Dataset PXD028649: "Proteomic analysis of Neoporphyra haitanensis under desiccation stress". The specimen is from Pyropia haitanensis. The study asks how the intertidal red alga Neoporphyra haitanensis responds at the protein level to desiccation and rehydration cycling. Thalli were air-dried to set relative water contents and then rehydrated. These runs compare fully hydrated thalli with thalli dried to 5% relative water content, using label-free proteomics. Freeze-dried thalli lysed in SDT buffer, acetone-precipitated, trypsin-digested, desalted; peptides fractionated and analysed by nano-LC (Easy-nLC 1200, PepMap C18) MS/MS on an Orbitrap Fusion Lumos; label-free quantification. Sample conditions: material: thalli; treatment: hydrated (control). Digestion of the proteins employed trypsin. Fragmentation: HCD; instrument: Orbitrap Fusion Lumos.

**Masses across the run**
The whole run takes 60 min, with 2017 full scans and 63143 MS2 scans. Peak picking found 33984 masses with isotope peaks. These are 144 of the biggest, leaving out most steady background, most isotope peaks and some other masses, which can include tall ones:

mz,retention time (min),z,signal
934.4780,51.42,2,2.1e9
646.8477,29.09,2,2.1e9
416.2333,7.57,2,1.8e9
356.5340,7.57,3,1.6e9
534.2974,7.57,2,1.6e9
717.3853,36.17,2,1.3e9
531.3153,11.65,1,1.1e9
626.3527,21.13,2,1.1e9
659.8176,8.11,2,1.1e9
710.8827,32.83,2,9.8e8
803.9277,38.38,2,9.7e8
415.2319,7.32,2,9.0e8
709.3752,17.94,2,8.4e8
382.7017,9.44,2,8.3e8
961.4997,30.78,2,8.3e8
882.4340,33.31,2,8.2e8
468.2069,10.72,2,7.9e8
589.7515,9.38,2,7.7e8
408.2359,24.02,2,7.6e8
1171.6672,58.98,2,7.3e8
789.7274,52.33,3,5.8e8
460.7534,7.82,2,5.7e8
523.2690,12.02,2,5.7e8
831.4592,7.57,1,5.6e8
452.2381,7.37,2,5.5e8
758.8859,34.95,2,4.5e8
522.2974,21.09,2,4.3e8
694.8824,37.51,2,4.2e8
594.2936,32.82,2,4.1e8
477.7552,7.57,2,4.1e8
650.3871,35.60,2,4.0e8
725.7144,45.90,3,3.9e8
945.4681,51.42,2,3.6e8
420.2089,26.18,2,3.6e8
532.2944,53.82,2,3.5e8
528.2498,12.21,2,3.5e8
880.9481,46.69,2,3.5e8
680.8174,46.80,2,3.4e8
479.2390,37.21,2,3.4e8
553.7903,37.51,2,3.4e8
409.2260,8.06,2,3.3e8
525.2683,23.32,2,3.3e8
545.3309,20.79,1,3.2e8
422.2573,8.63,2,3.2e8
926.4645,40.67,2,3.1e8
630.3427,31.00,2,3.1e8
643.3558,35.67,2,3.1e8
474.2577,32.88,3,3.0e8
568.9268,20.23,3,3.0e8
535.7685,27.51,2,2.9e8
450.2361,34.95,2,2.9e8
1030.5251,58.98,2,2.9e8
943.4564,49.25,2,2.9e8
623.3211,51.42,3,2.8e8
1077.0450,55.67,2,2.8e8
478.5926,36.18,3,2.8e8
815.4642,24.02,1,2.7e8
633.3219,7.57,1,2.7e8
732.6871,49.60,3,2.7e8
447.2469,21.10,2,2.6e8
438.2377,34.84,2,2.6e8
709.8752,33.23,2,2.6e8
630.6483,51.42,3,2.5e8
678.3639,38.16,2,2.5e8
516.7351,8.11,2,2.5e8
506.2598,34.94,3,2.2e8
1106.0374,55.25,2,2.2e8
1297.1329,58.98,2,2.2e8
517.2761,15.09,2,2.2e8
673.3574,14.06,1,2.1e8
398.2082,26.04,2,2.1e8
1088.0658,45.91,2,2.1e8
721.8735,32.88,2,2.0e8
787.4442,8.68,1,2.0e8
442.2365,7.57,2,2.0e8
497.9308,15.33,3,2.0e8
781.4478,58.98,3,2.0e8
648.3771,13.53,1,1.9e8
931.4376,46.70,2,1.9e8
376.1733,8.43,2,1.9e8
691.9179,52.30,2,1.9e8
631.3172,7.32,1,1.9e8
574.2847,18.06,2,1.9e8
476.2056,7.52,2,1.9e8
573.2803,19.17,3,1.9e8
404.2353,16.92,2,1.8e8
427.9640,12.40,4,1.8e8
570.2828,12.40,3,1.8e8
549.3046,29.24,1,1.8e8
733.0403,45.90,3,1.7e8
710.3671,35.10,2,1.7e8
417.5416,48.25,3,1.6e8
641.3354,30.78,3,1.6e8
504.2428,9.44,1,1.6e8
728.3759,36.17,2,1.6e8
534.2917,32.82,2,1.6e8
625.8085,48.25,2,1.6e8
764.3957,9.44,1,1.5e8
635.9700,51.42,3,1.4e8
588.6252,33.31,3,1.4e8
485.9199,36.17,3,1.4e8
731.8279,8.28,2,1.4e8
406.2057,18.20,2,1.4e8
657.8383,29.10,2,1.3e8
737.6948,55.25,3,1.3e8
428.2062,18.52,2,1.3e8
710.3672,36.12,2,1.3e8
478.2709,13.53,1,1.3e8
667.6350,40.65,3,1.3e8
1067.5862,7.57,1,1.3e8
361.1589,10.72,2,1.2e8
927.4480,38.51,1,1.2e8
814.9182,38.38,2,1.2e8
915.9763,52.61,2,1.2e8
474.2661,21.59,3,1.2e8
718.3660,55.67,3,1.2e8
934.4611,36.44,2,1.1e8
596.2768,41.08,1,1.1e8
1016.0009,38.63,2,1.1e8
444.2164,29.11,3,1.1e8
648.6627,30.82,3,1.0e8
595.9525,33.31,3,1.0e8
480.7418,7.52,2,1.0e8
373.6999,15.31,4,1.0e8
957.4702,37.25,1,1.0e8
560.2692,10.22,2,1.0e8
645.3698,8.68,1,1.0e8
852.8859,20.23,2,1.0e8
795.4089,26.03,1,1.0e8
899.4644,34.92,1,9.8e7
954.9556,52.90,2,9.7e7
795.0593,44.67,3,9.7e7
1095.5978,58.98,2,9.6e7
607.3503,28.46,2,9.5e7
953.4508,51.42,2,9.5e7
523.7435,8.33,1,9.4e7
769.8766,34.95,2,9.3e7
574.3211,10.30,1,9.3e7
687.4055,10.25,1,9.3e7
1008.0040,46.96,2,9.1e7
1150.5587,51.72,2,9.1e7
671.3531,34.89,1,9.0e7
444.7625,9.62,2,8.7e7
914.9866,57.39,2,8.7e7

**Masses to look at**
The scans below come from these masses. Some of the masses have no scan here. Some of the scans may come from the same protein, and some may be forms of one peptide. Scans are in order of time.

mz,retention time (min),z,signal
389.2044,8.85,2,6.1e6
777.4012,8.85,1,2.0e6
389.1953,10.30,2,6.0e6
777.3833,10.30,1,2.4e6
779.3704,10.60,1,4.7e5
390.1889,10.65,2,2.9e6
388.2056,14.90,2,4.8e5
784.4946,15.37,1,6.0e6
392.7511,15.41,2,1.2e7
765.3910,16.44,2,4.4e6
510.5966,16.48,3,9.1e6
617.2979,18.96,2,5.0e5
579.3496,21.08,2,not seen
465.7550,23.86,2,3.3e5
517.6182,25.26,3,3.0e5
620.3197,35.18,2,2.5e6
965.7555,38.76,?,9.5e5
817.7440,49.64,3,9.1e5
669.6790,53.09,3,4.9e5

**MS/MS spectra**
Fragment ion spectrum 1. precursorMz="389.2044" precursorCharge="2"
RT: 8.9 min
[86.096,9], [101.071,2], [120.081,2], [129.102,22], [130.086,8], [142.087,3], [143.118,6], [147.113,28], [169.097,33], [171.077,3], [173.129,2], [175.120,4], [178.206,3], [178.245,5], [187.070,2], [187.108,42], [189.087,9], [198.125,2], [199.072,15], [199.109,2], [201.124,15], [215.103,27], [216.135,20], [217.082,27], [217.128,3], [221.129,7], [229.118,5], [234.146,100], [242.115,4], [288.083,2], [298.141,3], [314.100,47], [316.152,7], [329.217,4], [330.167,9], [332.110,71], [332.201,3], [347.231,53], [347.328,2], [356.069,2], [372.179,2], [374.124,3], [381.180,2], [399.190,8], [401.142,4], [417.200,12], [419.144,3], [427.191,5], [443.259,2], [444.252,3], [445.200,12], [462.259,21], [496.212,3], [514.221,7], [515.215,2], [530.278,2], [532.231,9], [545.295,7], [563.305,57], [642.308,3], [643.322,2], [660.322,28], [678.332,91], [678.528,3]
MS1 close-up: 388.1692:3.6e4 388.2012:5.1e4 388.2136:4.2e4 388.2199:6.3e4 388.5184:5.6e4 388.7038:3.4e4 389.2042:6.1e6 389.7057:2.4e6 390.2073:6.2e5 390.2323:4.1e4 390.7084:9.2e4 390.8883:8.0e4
Proposed peptides:
1. VDTDLSK (0.99)
Protein: Uncharacterized protein (I4F81_001636, A0ACC3BN72, Pyropia yezoensis)
Peak identities:
[86.096,9] [imm. L/I], [101.071,2] [?], [120.081,2] [?], [129.102,22] [y1-H2O], [130.086,8] [y1-NH3], [142.087,3] [?], [143.118,6] [?], [147.113,28] [y1], [169.097,33] [?], [171.077,3] [?], [173.129,2] [LS-CO internal], [175.120,4] [?], [178.206,3] [?], [178.245,5] [?], [187.070,2] [?], [187.108,42] [a2], [189.087,9] [DT-CO internal], [198.125,2] [?], [199.072,15] [DT-H2O internal], [199.109,2] [?], [201.124,15] [LS internal], [215.103,27] [b2], [216.135,20] [y2-H2O], [217.082,27] [DT internal], [217.128,3] [?], [221.129,7] [?], [229.118,5] [DL internal], [234.146,100] [y2], [242.115,4] [?], [288.083,2] [?], [298.141,3] [b3-H2O], [314.100,47] [DTD-H2O internal], [316.152,7] [b3], [329.217,4] [y3-H2O], [330.167,9] [TDL internal], [332.110,71] [DTD internal], [332.201,3] [?], [347.231,53] [y3], [347.328,2] [?], [356.069,2] [?], [372.179,2] [?], [374.124,3] [?], [381.180,2] [?], [399.190,8] [?], [401.142,4] [?], [417.200,12] [TDLS internal], [419.144,3] [?], [427.191,5] [?], [443.259,2] [?], [444.252,3] [?], [445.200,12] [?], [462.259,21] [y4], [496.212,3] [?], [514.221,7] [?], [515.215,2] [?], [530.278,2] [?], [532.231,9] [?], [545.295,7] [y5-H2O], [563.305,57] [y5], [642.308,3] [?], [643.322,2] [?], [660.322,28] [y6-H2O], [678.332,91] [y6], [678.528,3] [?]

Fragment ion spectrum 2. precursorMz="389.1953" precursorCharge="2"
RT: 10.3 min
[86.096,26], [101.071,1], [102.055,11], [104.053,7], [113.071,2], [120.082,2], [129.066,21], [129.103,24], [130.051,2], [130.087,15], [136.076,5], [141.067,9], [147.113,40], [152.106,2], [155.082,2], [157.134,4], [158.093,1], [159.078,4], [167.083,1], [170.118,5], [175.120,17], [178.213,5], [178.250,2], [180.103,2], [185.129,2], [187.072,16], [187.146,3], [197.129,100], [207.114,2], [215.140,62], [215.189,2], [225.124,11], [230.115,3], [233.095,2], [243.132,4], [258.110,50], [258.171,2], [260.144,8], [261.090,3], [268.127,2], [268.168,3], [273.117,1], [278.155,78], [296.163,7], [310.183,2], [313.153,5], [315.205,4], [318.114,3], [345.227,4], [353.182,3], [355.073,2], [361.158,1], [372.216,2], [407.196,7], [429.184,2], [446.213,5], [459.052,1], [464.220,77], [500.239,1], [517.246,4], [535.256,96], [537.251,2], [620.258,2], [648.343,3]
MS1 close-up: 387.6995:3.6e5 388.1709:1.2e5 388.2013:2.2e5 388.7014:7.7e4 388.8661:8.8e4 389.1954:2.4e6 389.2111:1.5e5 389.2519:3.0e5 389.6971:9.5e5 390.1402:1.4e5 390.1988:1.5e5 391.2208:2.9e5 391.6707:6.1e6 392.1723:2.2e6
Proposed peptides:
1. ELAGEMK (0.99)
Protein: Uncharacterized protein (I4F81_011650, A0ACC3CGW6, Pyropia yezoensis)
Peak identities:
[86.096,26] [imm. L/I], [101.071,1] [AG-CO internal], [102.055,11] [a1], [104.053,7] [imm. M], [113.071,2] [?], [120.082,2] [?], [129.066,21] [AG internal], [129.103,24] [y1-H2O], [130.051,2] [?], [130.087,15] [y1-NH3], [136.076,5] [?], [141.067,9] [?], [147.113,40] [y1], [152.106,2] [?], [155.082,2] [?], [157.134,4] [LA-CO internal], [158.093,1] [?], [159.078,4] [GE-CO internal], [167.083,1] [?], [170.118,5] [?], [175.120,17] [?], [178.213,5] [?], [178.250,2] [?], [180.103,2] [?], [185.129,2] [LA internal], [187.072,16] [GE internal], [187.146,3] [?], [197.129,100] [?], [207.114,2] [?], [215.140,62] [a2], [215.189,2] [?], [225.124,11] [b2-H2O], [230.115,3] [?], [233.095,2] [EM-CO internal], [243.132,4] [b2], [258.110,50] [AGE internal], [258.171,2] [?], [260.144,8] [y2-H2O], [261.090,3] [EM internal], [268.127,2] [y5²⁺], [268.168,3] [?], [273.117,1] [?], [278.155,78] [y2], [296.163,7] [b3-H2O], [310.183,2] [?], [313.153,5] [?], [315.205,4] [?], [318.114,3] [GEM internal], [345.227,4] [?], [353.182,3] [b4-H2O], [355.073,2] [?], [361.158,1] [?], [372.216,2] [?], [407.196,7] [y3], [429.184,2] [?], [446.213,5] [y4-H2O], [459.052,1] [?], [464.220,77] [y4], [500.239,1] [b5], [517.246,4] [y5-H2O], [535.256,96] [y5], [537.251,2] [?], [620.258,2] [?], [648.343,3] [y6]

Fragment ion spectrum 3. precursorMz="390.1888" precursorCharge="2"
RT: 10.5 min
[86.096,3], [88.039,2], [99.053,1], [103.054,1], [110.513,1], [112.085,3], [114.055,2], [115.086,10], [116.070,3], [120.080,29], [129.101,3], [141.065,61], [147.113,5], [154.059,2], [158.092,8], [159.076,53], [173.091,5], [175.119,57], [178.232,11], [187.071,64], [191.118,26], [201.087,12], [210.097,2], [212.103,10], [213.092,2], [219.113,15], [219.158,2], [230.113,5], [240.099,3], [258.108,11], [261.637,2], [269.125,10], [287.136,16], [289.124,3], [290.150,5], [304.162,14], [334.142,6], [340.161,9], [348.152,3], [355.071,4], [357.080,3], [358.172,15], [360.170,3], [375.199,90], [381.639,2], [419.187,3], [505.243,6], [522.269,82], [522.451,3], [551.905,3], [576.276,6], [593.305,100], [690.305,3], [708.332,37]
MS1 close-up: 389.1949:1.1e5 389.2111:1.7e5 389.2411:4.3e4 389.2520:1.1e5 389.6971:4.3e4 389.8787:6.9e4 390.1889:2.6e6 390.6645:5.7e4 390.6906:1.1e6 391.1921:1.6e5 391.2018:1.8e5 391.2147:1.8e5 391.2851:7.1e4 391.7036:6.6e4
Proposed peptides:
1. ADAFAER (0.99)
Protein: Uncharacterized protein (I4F81_001636, A0ACC3BN72, Pyropia yezoensis)
Peak identities:
[86.096,3] [?], [88.039,2] [imm. D], [99.053,1] [?], [103.054,1] [?], [110.513,1] [?], [112.085,3] [?], [114.055,2] [?], [115.086,10] [?], [116.070,3] [?], [120.080,29] [imm. F], [129.101,3] [?], [141.065,61] [?], [147.113,5] [?], [154.059,2] [?], [158.092,8] [y1-NH3], [159.076,53] [a2], [173.091,5] [AE-CO internal], [175.119,57] [y1], [178.232,11] [?], [187.071,64] [b2], [191.118,26] [AF-CO internal], [201.087,12] [AE internal], [210.097,2] [?], [212.103,10] [?], [213.092,2] [?], [219.113,15] [AF internal], [219.158,2] [?], [230.113,5] [a3], [240.099,3] [b3-H2O], [258.108,11] [b3], [261.637,2] [y4²⁺], [269.125,10] [?], [287.136,16] [y2-NH3], [289.124,3] [?], [290.150,5] [AFA internal], [304.162,14] [y2], [334.142,6] [DAF internal], [340.161,9] [?], [348.152,3] [?], [355.071,4] [?], [357.080,3] [?], [358.172,15] [y3-NH3], [360.170,3] [?], [375.199,90] [y3], [381.639,2] [?], [419.187,3] [?], [505.243,6] [y4-NH3], [522.269,82] [y4], [522.451,3] [?], [551.905,3] [?], [576.276,6] [y5-NH3], [593.305,100] [y5], [690.305,3] [?], [708.332,37] [y6]

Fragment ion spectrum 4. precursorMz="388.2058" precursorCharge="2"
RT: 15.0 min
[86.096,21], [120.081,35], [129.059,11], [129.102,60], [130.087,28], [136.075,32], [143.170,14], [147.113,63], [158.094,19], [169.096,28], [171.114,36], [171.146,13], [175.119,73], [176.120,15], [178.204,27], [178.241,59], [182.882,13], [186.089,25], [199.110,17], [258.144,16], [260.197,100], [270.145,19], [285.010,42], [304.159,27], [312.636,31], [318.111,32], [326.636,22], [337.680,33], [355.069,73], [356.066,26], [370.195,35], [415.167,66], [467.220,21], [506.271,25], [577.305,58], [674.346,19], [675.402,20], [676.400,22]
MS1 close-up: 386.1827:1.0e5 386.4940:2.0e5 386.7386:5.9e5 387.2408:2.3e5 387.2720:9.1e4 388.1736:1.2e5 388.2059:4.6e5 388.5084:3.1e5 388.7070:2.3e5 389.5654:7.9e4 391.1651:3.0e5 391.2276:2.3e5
Proposed peptides:
1. TPAMDLK (0.98)
Protein: Uncharacterized protein (I4F81_008849, A0ACC3C7N9, Pyropia yezoensis)
Peak identities:
[86.096,21] [imm. L/I], [120.081,35] [?], [129.059,11] [?], [129.102,60] [y1-H2O], [130.087,28] [y1-NH3], [136.075,32] [?], [143.170,14] [?], [147.113,63] [y1], [158.094,19] [?], [169.096,28] [?], [171.114,36] [a2], [171.146,13] [?], [175.119,73] [?], [176.120,15] [?], [178.204,27] [?], [178.241,59] [?], [182.882,13] [?], [186.089,25] [?], [199.110,17] [b2], [258.144,16] [?], [260.197,100] [y2], [270.145,19] [b3], [285.010,42] [?], [304.159,27] [?], [312.636,31] [?], [318.111,32] [AMD internal], [326.636,22] [?], [337.680,33] [y6²⁺], [355.069,73] [?], [356.066,26] [?], [370.195,35] [?], [415.167,66] [PAMD internal], [467.220,21] [?], [506.271,25] [y4], [577.305,58] [y5], [674.346,19] [y6], [675.402,20] [?], [676.400,22] [?]

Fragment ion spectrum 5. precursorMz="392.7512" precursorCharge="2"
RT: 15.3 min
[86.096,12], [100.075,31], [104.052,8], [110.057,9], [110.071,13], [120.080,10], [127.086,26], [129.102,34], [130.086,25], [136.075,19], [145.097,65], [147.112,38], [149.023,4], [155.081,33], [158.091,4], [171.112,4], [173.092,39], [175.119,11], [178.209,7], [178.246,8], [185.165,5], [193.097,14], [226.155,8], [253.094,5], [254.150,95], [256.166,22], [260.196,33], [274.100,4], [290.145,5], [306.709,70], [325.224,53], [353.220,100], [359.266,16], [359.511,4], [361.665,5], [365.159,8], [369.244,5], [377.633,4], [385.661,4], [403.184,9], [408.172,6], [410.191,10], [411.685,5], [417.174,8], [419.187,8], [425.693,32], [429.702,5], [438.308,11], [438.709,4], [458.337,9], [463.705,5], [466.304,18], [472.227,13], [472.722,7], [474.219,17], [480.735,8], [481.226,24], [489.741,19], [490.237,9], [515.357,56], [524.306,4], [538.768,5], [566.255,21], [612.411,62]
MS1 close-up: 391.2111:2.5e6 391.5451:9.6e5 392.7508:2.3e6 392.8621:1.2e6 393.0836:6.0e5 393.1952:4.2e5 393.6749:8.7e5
Proposed peptides:
1. ATPGVVIK (0.95)
Protein: Uncharacterized protein (I4F81_011650, A0ACC3CGW6, Pyropia yezoensis)
Peak identities:
[86.096,12] [imm. L/I], [100.075,31] [?], [104.052,8] [?], [110.057,9] [?], [110.071,13] [?], [120.080,10] [?], [127.086,26] [?], [129.102,34] [y1-H2O], [130.086,25] [y1-NH3], [136.075,19] [?], [145.097,65] [a2], [147.112,38] [y1], [149.023,4] [?], [155.081,33] [b2-H2O], [158.091,4] [?], [171.112,4] [?], [173.092,39] [b2], [175.119,11] [?], [178.209,7] [?], [178.246,8] [?], [185.165,5] [?], [193.097,14] [?], [226.155,8] [?], [253.094,5] [?], [254.150,95] [PGV internal], [256.166,22] [GVV internal], [260.196,33] [y2], [274.100,4] [?], [290.145,5] [?], [306.709,70] [y6²⁺], [325.224,53] [?], [353.220,100] [PGVV internal], [359.266,16] [y3], [359.511,4] [?], [361.665,5] [?], [365.159,8] [?], [369.244,5] [?], [377.633,4] [?], [385.661,4] [?], [403.184,9] [?], [408.172,6] [?], [410.191,10] [?], [411.685,5] [?], [417.174,8] [?], [419.187,8] [?], [425.693,32] [?], [429.702,5] [?], [438.308,11] [?], [438.709,4] [?], [458.337,9] [y4], [463.705,5] [?], [466.304,18] [PGVVI internal], [472.227,13] [?], [472.722,7] [?], [474.219,17] [?], [480.735,8] [?], [481.226,24] [?], [489.741,19] [?], [490.237,9] [?], [515.357,56] [y5], [524.306,4] [?], [538.768,5] [?], [566.255,21] [?], [612.411,62] [y6]

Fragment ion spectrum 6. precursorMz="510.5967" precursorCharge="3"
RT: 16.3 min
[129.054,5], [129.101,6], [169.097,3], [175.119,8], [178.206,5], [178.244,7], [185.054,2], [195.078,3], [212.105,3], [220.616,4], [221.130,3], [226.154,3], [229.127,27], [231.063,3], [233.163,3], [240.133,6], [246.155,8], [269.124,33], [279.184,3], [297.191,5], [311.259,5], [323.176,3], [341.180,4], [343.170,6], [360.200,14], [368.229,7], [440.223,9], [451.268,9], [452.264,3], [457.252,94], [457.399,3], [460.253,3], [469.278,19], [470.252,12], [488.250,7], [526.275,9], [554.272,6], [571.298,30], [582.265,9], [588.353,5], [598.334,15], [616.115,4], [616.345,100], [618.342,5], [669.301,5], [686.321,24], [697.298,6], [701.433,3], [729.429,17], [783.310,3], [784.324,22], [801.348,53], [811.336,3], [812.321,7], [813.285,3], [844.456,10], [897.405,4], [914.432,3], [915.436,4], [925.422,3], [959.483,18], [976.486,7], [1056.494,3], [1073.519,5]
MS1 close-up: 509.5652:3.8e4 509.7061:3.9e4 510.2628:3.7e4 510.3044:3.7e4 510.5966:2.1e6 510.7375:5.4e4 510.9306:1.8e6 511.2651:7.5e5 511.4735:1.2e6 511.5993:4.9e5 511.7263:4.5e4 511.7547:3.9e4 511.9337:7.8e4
Proposed peptides:
1. KPAATFIDDNPNAR (0.99)
Protein: Uncharacterized protein (I4F81_011650, A0ACC3CGW6, Pyropia yezoensis)
Peak identities:
[129.054,5] [?], [129.101,6] [?], [169.097,3] [PA internal], [175.119,8] [y1], [178.206,5] [?], [178.244,7] [?], [185.054,2] [?], [195.078,3] [?], [212.105,3] [NP internal], [220.616,4] [y4-NH3²⁺], [221.130,3] [?], [226.154,3] [b2], [229.127,27] [y4²⁺], [231.063,3] [DD internal], [233.163,3] [?], [240.133,6] [PAA internal], [246.155,8] [y2], [269.124,33] [?], [279.184,3] [b3-H2O], [297.191,5] [b3], [311.259,5] [?], [323.176,3] [?], [341.180,4] [PAAT internal], [343.170,6] [y3-NH3], [360.200,14] [y3], [368.229,7] [b4], [440.223,9] [y4-NH3], [451.268,9] [b5-H2O], [452.264,3] [?], [457.252,94] [y4], [457.399,3] [?], [460.253,3] [?], [469.278,19] [b5], [470.252,12] [?], [488.250,7] [PAATF internal], [526.275,9] [?], [554.272,6] [y5-NH3], [571.298,30] [y5], [582.265,9] [?], [588.353,5] [a6], [598.334,15] [b6-H2O], [616.115,4] [?], [616.345,100] [b6], [618.342,5] [?], [669.301,5] [y6-NH3], [686.321,24] [y6], [697.298,6] [?], [701.433,3] [a7], [729.429,17] [b7], [783.310,3] [?], [784.324,22] [y7-NH3], [801.348,53] [y7], [811.336,3] [?], [812.321,7] [?], [813.285,3] [?], [844.456,10] [b8], [897.405,4] [y8-NH3], [914.432,3] [y8], [915.436,4] [?], [925.422,3] [?], [959.483,18] [b9], [976.486,7] [?], [1056.494,3] [b10-NH3], [1073.519,5] [b10]

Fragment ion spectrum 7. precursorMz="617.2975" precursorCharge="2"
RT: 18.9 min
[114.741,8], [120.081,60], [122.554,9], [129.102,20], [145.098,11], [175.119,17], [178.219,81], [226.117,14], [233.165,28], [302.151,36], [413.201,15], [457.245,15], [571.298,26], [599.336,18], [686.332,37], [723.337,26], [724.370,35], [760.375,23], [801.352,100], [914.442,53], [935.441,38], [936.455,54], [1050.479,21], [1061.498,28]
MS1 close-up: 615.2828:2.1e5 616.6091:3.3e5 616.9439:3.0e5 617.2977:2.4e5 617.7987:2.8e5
Relative to scan 6, the neutral mass is about 296.19 Da lighter. The peaks in common include that scan's y1, y4, y5, y6, y7 and y8.
Proposed peptides:
1. ATFIDDNPNAR (0.99)
Protein: Uncharacterized protein (I4F81_011650, A0ACC3CGW6, Pyropia yezoensis)
Peak identities:
[114.741,8] [?], [120.081,60] [imm. F], [122.554,9] [?], [129.102,20] [?], [145.098,11] [a2], [175.119,17] [y1], [178.219,81] [?], [226.117,14] [?], [233.165,28] [?], [302.151,36] [b3-H2O], [413.201,15] [?], [457.245,15] [y4], [571.298,26] [y5], [599.336,18] [?], [686.332,37] [y6], [723.337,26] [?], [724.370,35] [?], [760.375,23] [?], [801.352,100] [y7], [914.442,53] [y8], [935.441,38] [?], [936.455,54] [?], [1050.479,21] [?], [1061.498,28] [y9]

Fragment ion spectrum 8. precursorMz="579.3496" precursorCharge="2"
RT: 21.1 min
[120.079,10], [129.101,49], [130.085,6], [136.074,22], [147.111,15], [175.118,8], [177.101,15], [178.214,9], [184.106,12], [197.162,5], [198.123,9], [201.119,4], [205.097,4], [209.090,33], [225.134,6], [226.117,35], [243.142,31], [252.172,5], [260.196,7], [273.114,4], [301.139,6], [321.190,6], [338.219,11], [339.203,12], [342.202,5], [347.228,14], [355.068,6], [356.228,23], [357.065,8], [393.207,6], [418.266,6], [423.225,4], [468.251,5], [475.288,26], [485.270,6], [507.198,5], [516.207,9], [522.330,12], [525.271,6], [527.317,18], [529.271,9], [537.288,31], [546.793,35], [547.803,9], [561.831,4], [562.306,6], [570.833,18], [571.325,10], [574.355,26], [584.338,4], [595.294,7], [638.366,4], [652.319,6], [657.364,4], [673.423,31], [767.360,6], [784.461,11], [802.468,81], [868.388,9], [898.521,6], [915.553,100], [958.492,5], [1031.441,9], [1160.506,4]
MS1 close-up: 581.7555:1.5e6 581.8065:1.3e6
Proposed peptides:
1. NKLDVVAASLK (0.98)
Protein: Uncharacterized protein (I4F81_001636, A0ACC3BN72, Pyropia yezoensis)
Peak identities:
[120.079,10] [?], [129.101,49] [y1-H2O], [130.085,6] [y1-NH3], [136.074,22] [?], [147.111,15] [y1], [175.118,8] [?], [177.101,15] [?], [178.214,9] [?], [184.106,12] [?], [197.162,5] [?], [198.123,9] [?], [201.119,4] [?], [205.097,4] [?], [209.090,33] [?], [225.134,6] [b2-H2O], [226.117,35] [b2-NH3], [243.142,31] [b2], [252.172,5] [?], [260.196,7] [y2], [273.114,4] [?], [301.139,6] [?], [321.190,6] [?], [338.219,11] [b3-H2O], [339.203,12] [b3-NH3], [342.202,5] [?], [347.228,14] [y3], [355.068,6] [?], [356.228,23] [b3], [357.065,8] [?], [393.207,6] [?], [418.266,6] [y4], [423.225,4] [?], [468.251,5] [?], [475.288,26] [?], [485.270,6] [?], [507.198,5] [?], [516.207,9] [?], [522.330,12] [y10²⁺], [525.271,6] [?], [527.317,18] [?], [529.271,9] [?], [537.288,31] [?], [546.793,35] [?], [547.803,9] [?], [561.831,4] [?], [562.306,6] [?], [570.833,18] [parent-NH3²⁺], [571.325,10] [?], [574.355,26] [?], [584.338,4] [?], [595.294,7] [?], [638.366,4] [?], [652.319,6] [?], [657.364,4] [?], [673.423,31] [?], [767.360,6] [?], [784.461,11] [y8-H2O], [802.468,81] [y8], [868.388,9] [?], [898.521,6] [y9-NH3], [915.553,100] [y9], [958.492,5] [?], [1031.441,9] [?], [1160.506,4] [?]

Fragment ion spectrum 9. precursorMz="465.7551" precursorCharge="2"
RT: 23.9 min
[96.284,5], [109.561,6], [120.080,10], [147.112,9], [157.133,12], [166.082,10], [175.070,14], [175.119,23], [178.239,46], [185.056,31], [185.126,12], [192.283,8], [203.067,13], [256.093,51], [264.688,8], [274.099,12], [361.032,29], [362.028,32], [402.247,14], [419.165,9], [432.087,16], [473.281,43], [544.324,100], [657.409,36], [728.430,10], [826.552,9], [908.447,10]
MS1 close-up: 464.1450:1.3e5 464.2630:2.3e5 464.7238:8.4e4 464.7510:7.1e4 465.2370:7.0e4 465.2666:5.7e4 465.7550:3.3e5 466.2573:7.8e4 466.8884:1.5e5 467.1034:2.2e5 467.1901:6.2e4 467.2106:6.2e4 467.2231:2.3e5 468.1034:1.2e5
Proposed peptides:
1. DSALAALNR (0.99)
Protein: Uncharacterized protein (I4F81_005665, A0ACC3BYW3, Pyropia yezoensis)
Peak identities:
[96.284,5] [?], [109.561,6] [?], [120.080,10] [?], [147.112,9] [?], [157.133,12] [?], [166.082,10] [?], [175.070,14] [a2], [175.119,23] [y1], [178.239,46] [?], [185.056,31] [b2-H2O], [185.126,12] [?], [192.283,8] [?], [203.067,13] [b2], [256.093,51] [b3-H2O], [264.688,8] [?], [274.099,12] [b3], [361.032,29] [?], [362.028,32] [?], [402.247,14] [y3], [419.165,9] [?], [432.087,16] [?], [473.281,43] [y4], [544.324,100] [y5], [657.409,36] [y6], [728.430,10] [y7], [826.552,9] [?], [908.447,10] [?]

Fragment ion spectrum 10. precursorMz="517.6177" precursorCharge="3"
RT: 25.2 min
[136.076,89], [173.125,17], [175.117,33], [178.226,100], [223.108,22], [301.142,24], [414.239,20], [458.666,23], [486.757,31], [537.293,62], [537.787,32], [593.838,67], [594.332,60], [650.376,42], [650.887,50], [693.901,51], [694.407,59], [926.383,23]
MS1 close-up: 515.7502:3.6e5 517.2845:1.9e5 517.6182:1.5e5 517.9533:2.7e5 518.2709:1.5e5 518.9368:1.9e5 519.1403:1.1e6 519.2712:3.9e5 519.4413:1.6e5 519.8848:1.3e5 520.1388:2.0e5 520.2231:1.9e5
Proposed peptides:
1. YSILTVQTTDRPR with an M+1 precursor (0.99)
Protein: Uncharacterized protein (I4F81_001231, A0ACC3BL40, Pyropia yezoensis)
Peak identities:
[136.076,89] [imm. Y], [173.125,17] [?], [175.117,33] [y1], [178.226,100] [?], [223.108,22] [a2], [301.142,24] [?], [414.239,20] [?], [458.666,23] [?], [486.757,31] [y8²⁺], [537.293,62] [y9²⁺], [537.787,32] [?], [593.838,67] [y10²⁺], [594.332,60] [?], [650.376,42] [y11²⁺], [650.887,50] [?], [693.901,51] [y12²⁺], [694.407,59] [y12²⁺ M+1], [926.383,23] [?]

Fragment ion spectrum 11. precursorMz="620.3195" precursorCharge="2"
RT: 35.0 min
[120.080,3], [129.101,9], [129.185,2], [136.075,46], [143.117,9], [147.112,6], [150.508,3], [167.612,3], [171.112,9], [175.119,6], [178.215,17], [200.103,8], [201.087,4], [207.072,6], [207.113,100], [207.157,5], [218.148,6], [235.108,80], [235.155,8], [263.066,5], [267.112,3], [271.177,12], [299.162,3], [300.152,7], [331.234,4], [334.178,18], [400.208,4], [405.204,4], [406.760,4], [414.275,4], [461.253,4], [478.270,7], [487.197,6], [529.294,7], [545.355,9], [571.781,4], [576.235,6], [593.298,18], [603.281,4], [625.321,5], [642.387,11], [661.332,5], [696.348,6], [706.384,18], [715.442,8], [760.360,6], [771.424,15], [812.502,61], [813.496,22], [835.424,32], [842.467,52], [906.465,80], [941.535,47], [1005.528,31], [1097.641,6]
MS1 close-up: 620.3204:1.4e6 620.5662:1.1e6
Proposed peptides:
1. AYVAEIDMLSK (0.99)
Protein: Uncharacterized protein (I4F81_001636, A0ACC3BN72, Pyropia yezoensis)
Peak identities:
[120.080,3] [?], [129.101,9] [y1-H2O], [129.185,2] [?], [136.075,46] [imm. Y], [143.117,9] [VA-CO internal], [147.112,6] [y1], [150.508,3] [?], [167.612,3] [?], [171.112,9] [VA internal], [175.119,6] [?], [178.215,17] [?], [200.103,8] [?], [201.087,4] [AE internal], [207.072,6] [?], [207.113,100] [a2], [207.157,5] [?], [218.148,6] [?], [235.108,80] [b2], [235.155,8] [?], [263.066,5] [?], [267.112,3] [?], [271.177,12] [?], [299.162,3] [?], [300.152,7] [?], [331.234,4] [?], [334.178,18] [b3], [400.208,4] [?], [405.204,4] [?], [406.760,4] [?], [414.275,4] [?], [461.253,4] [?], [478.270,7] [y4], [487.197,6] [?], [529.294,7] [?], [545.355,9] [?], [571.781,4] [?], [576.235,6] [?], [593.298,18] [y5], [603.281,4] [?], [625.321,5] [?], [642.387,11] [?], [661.332,5] [?], [696.348,6] [?], [706.384,18] [y6], [715.442,8] [?], [760.360,6] [?], [771.424,15] [?], [812.502,61] [?], [813.496,22] [?], [835.424,32] [y7], [842.467,52] [?], [906.465,80] [y8], [941.535,47] [?], [1005.528,31] [y9], [1097.641,6] [?]

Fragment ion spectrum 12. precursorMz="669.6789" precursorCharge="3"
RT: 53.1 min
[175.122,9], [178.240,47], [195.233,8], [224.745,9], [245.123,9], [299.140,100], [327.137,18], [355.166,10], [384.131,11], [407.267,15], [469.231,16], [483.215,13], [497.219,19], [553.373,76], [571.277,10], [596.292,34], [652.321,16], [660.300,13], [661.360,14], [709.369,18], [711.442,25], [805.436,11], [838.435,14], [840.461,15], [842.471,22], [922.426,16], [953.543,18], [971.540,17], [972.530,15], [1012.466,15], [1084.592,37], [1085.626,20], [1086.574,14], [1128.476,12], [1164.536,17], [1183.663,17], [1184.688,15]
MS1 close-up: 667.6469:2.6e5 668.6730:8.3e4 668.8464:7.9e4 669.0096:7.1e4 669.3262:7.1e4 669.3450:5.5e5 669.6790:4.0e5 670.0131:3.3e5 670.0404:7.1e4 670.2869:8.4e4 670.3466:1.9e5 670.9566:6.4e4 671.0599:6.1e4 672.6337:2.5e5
Proposed peptides:
1. YYLDMHVIEMGTPPLVK with an M+1 precursor (0.90)
Protein: Uncharacterized protein (I4F81_008555, A0ACC3C7E9, Pyropia yezoensis)
Peak identities:
[175.122,9] [?], [178.240,47] [?], [195.233,8] [?], [224.745,9] [?], [245.123,9] [?], [299.140,100] [a2], [327.137,18] [b2], [355.166,10] [?], [384.131,11] [?], [407.267,15] [PPLV internal], [469.231,16] [?], [483.215,13] [?], [497.219,19] [LDMH internal], [553.373,76] [y5], [571.277,10] [?], [596.292,34] [?], [652.321,16] [?], [660.300,13] [?], [661.360,14] [?], [709.369,18] [?], [711.442,25] [y7], [805.436,11] [?], [838.435,14] [?], [840.461,15] [y15²⁺], [842.471,22] [y8], [922.426,16] [b7], [953.543,18] [?], [971.540,17] [y9], [972.530,15] [?], [1012.466,15] [?], [1084.592,37] [y10], [1085.626,20] [?], [1086.574,14] [?], [1128.476,12] [?], [1164.536,17] [b9], [1183.663,17] [y11], [1184.688,15] [?]

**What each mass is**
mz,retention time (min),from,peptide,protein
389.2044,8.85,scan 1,VDTDLSK,Uncharacterized protein (A0ACC3BN72)
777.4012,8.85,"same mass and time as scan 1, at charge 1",VDTDLSK,Uncharacterized protein (A0ACC3BN72)
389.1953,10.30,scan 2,ELAGEMK,Uncharacterized protein (A0ACC3CGW6)
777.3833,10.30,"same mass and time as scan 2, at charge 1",ELAGEMK,Uncharacterized protein (A0ACC3CGW6)
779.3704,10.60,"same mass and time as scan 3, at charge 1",ADAFAER,Uncharacterized protein (A0ACC3BN72)
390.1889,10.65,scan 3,ADAFAER,Uncharacterized protein (A0ACC3BN72)
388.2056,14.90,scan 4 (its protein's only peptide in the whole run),TPAMDLK,Uncharacterized protein (A0ACC3C7N9) (rests on one peptide)
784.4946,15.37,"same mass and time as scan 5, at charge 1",ATPGVVIK,Uncharacterized protein (A0ACC3CGW6)
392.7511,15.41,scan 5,ATPGVVIK,Uncharacterized protein (A0ACC3CGW6)
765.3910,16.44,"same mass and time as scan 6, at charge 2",KPAATFIDDNPNAR,Uncharacterized protein (A0ACC3CGW6)
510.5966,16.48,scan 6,KPAATFIDDNPNAR,Uncharacterized protein (A0ACC3CGW6)
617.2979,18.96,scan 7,ATFIDDNPNAR,Uncharacterized protein (A0ACC3CGW6)
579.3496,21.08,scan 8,NKLDVVAASLK,Uncharacterized protein (A0ACC3BN72)
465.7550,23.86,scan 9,DSALAALNR,Uncharacterized protein (A0ACC3BYW3)
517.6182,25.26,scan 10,YSILTVQTTDRPR with an M+1 precursor,Uncharacterized protein (A0ACC3BL40)
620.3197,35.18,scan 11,AYVAEIDMLSK,Uncharacterized protein (A0ACC3BN72)
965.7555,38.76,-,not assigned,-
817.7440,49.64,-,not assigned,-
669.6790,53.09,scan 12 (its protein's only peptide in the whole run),YYLDMHVIEMGTPPLVK with an M+1 precursor,Uncharacterized protein (A0ACC3C7E9) (rests on one peptide)

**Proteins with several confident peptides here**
- Scans 1, 3, 8 and 11: 4 peptides of Uncharacterized protein (I4F81_001636, A0ACC3BN72, Pyropia yezoensis). These scans cover residues 28-38, 47-53, 112-122 and 206-212 of its 288 residues.
- Scans 2, 5, 6 and 7: 4 peptides of Uncharacterized protein (I4F81_011650, A0ACC3CGW6, Pyropia yezoensis). These scans cover residues 72-85, 123-130 and 156-162 of its 165 residues.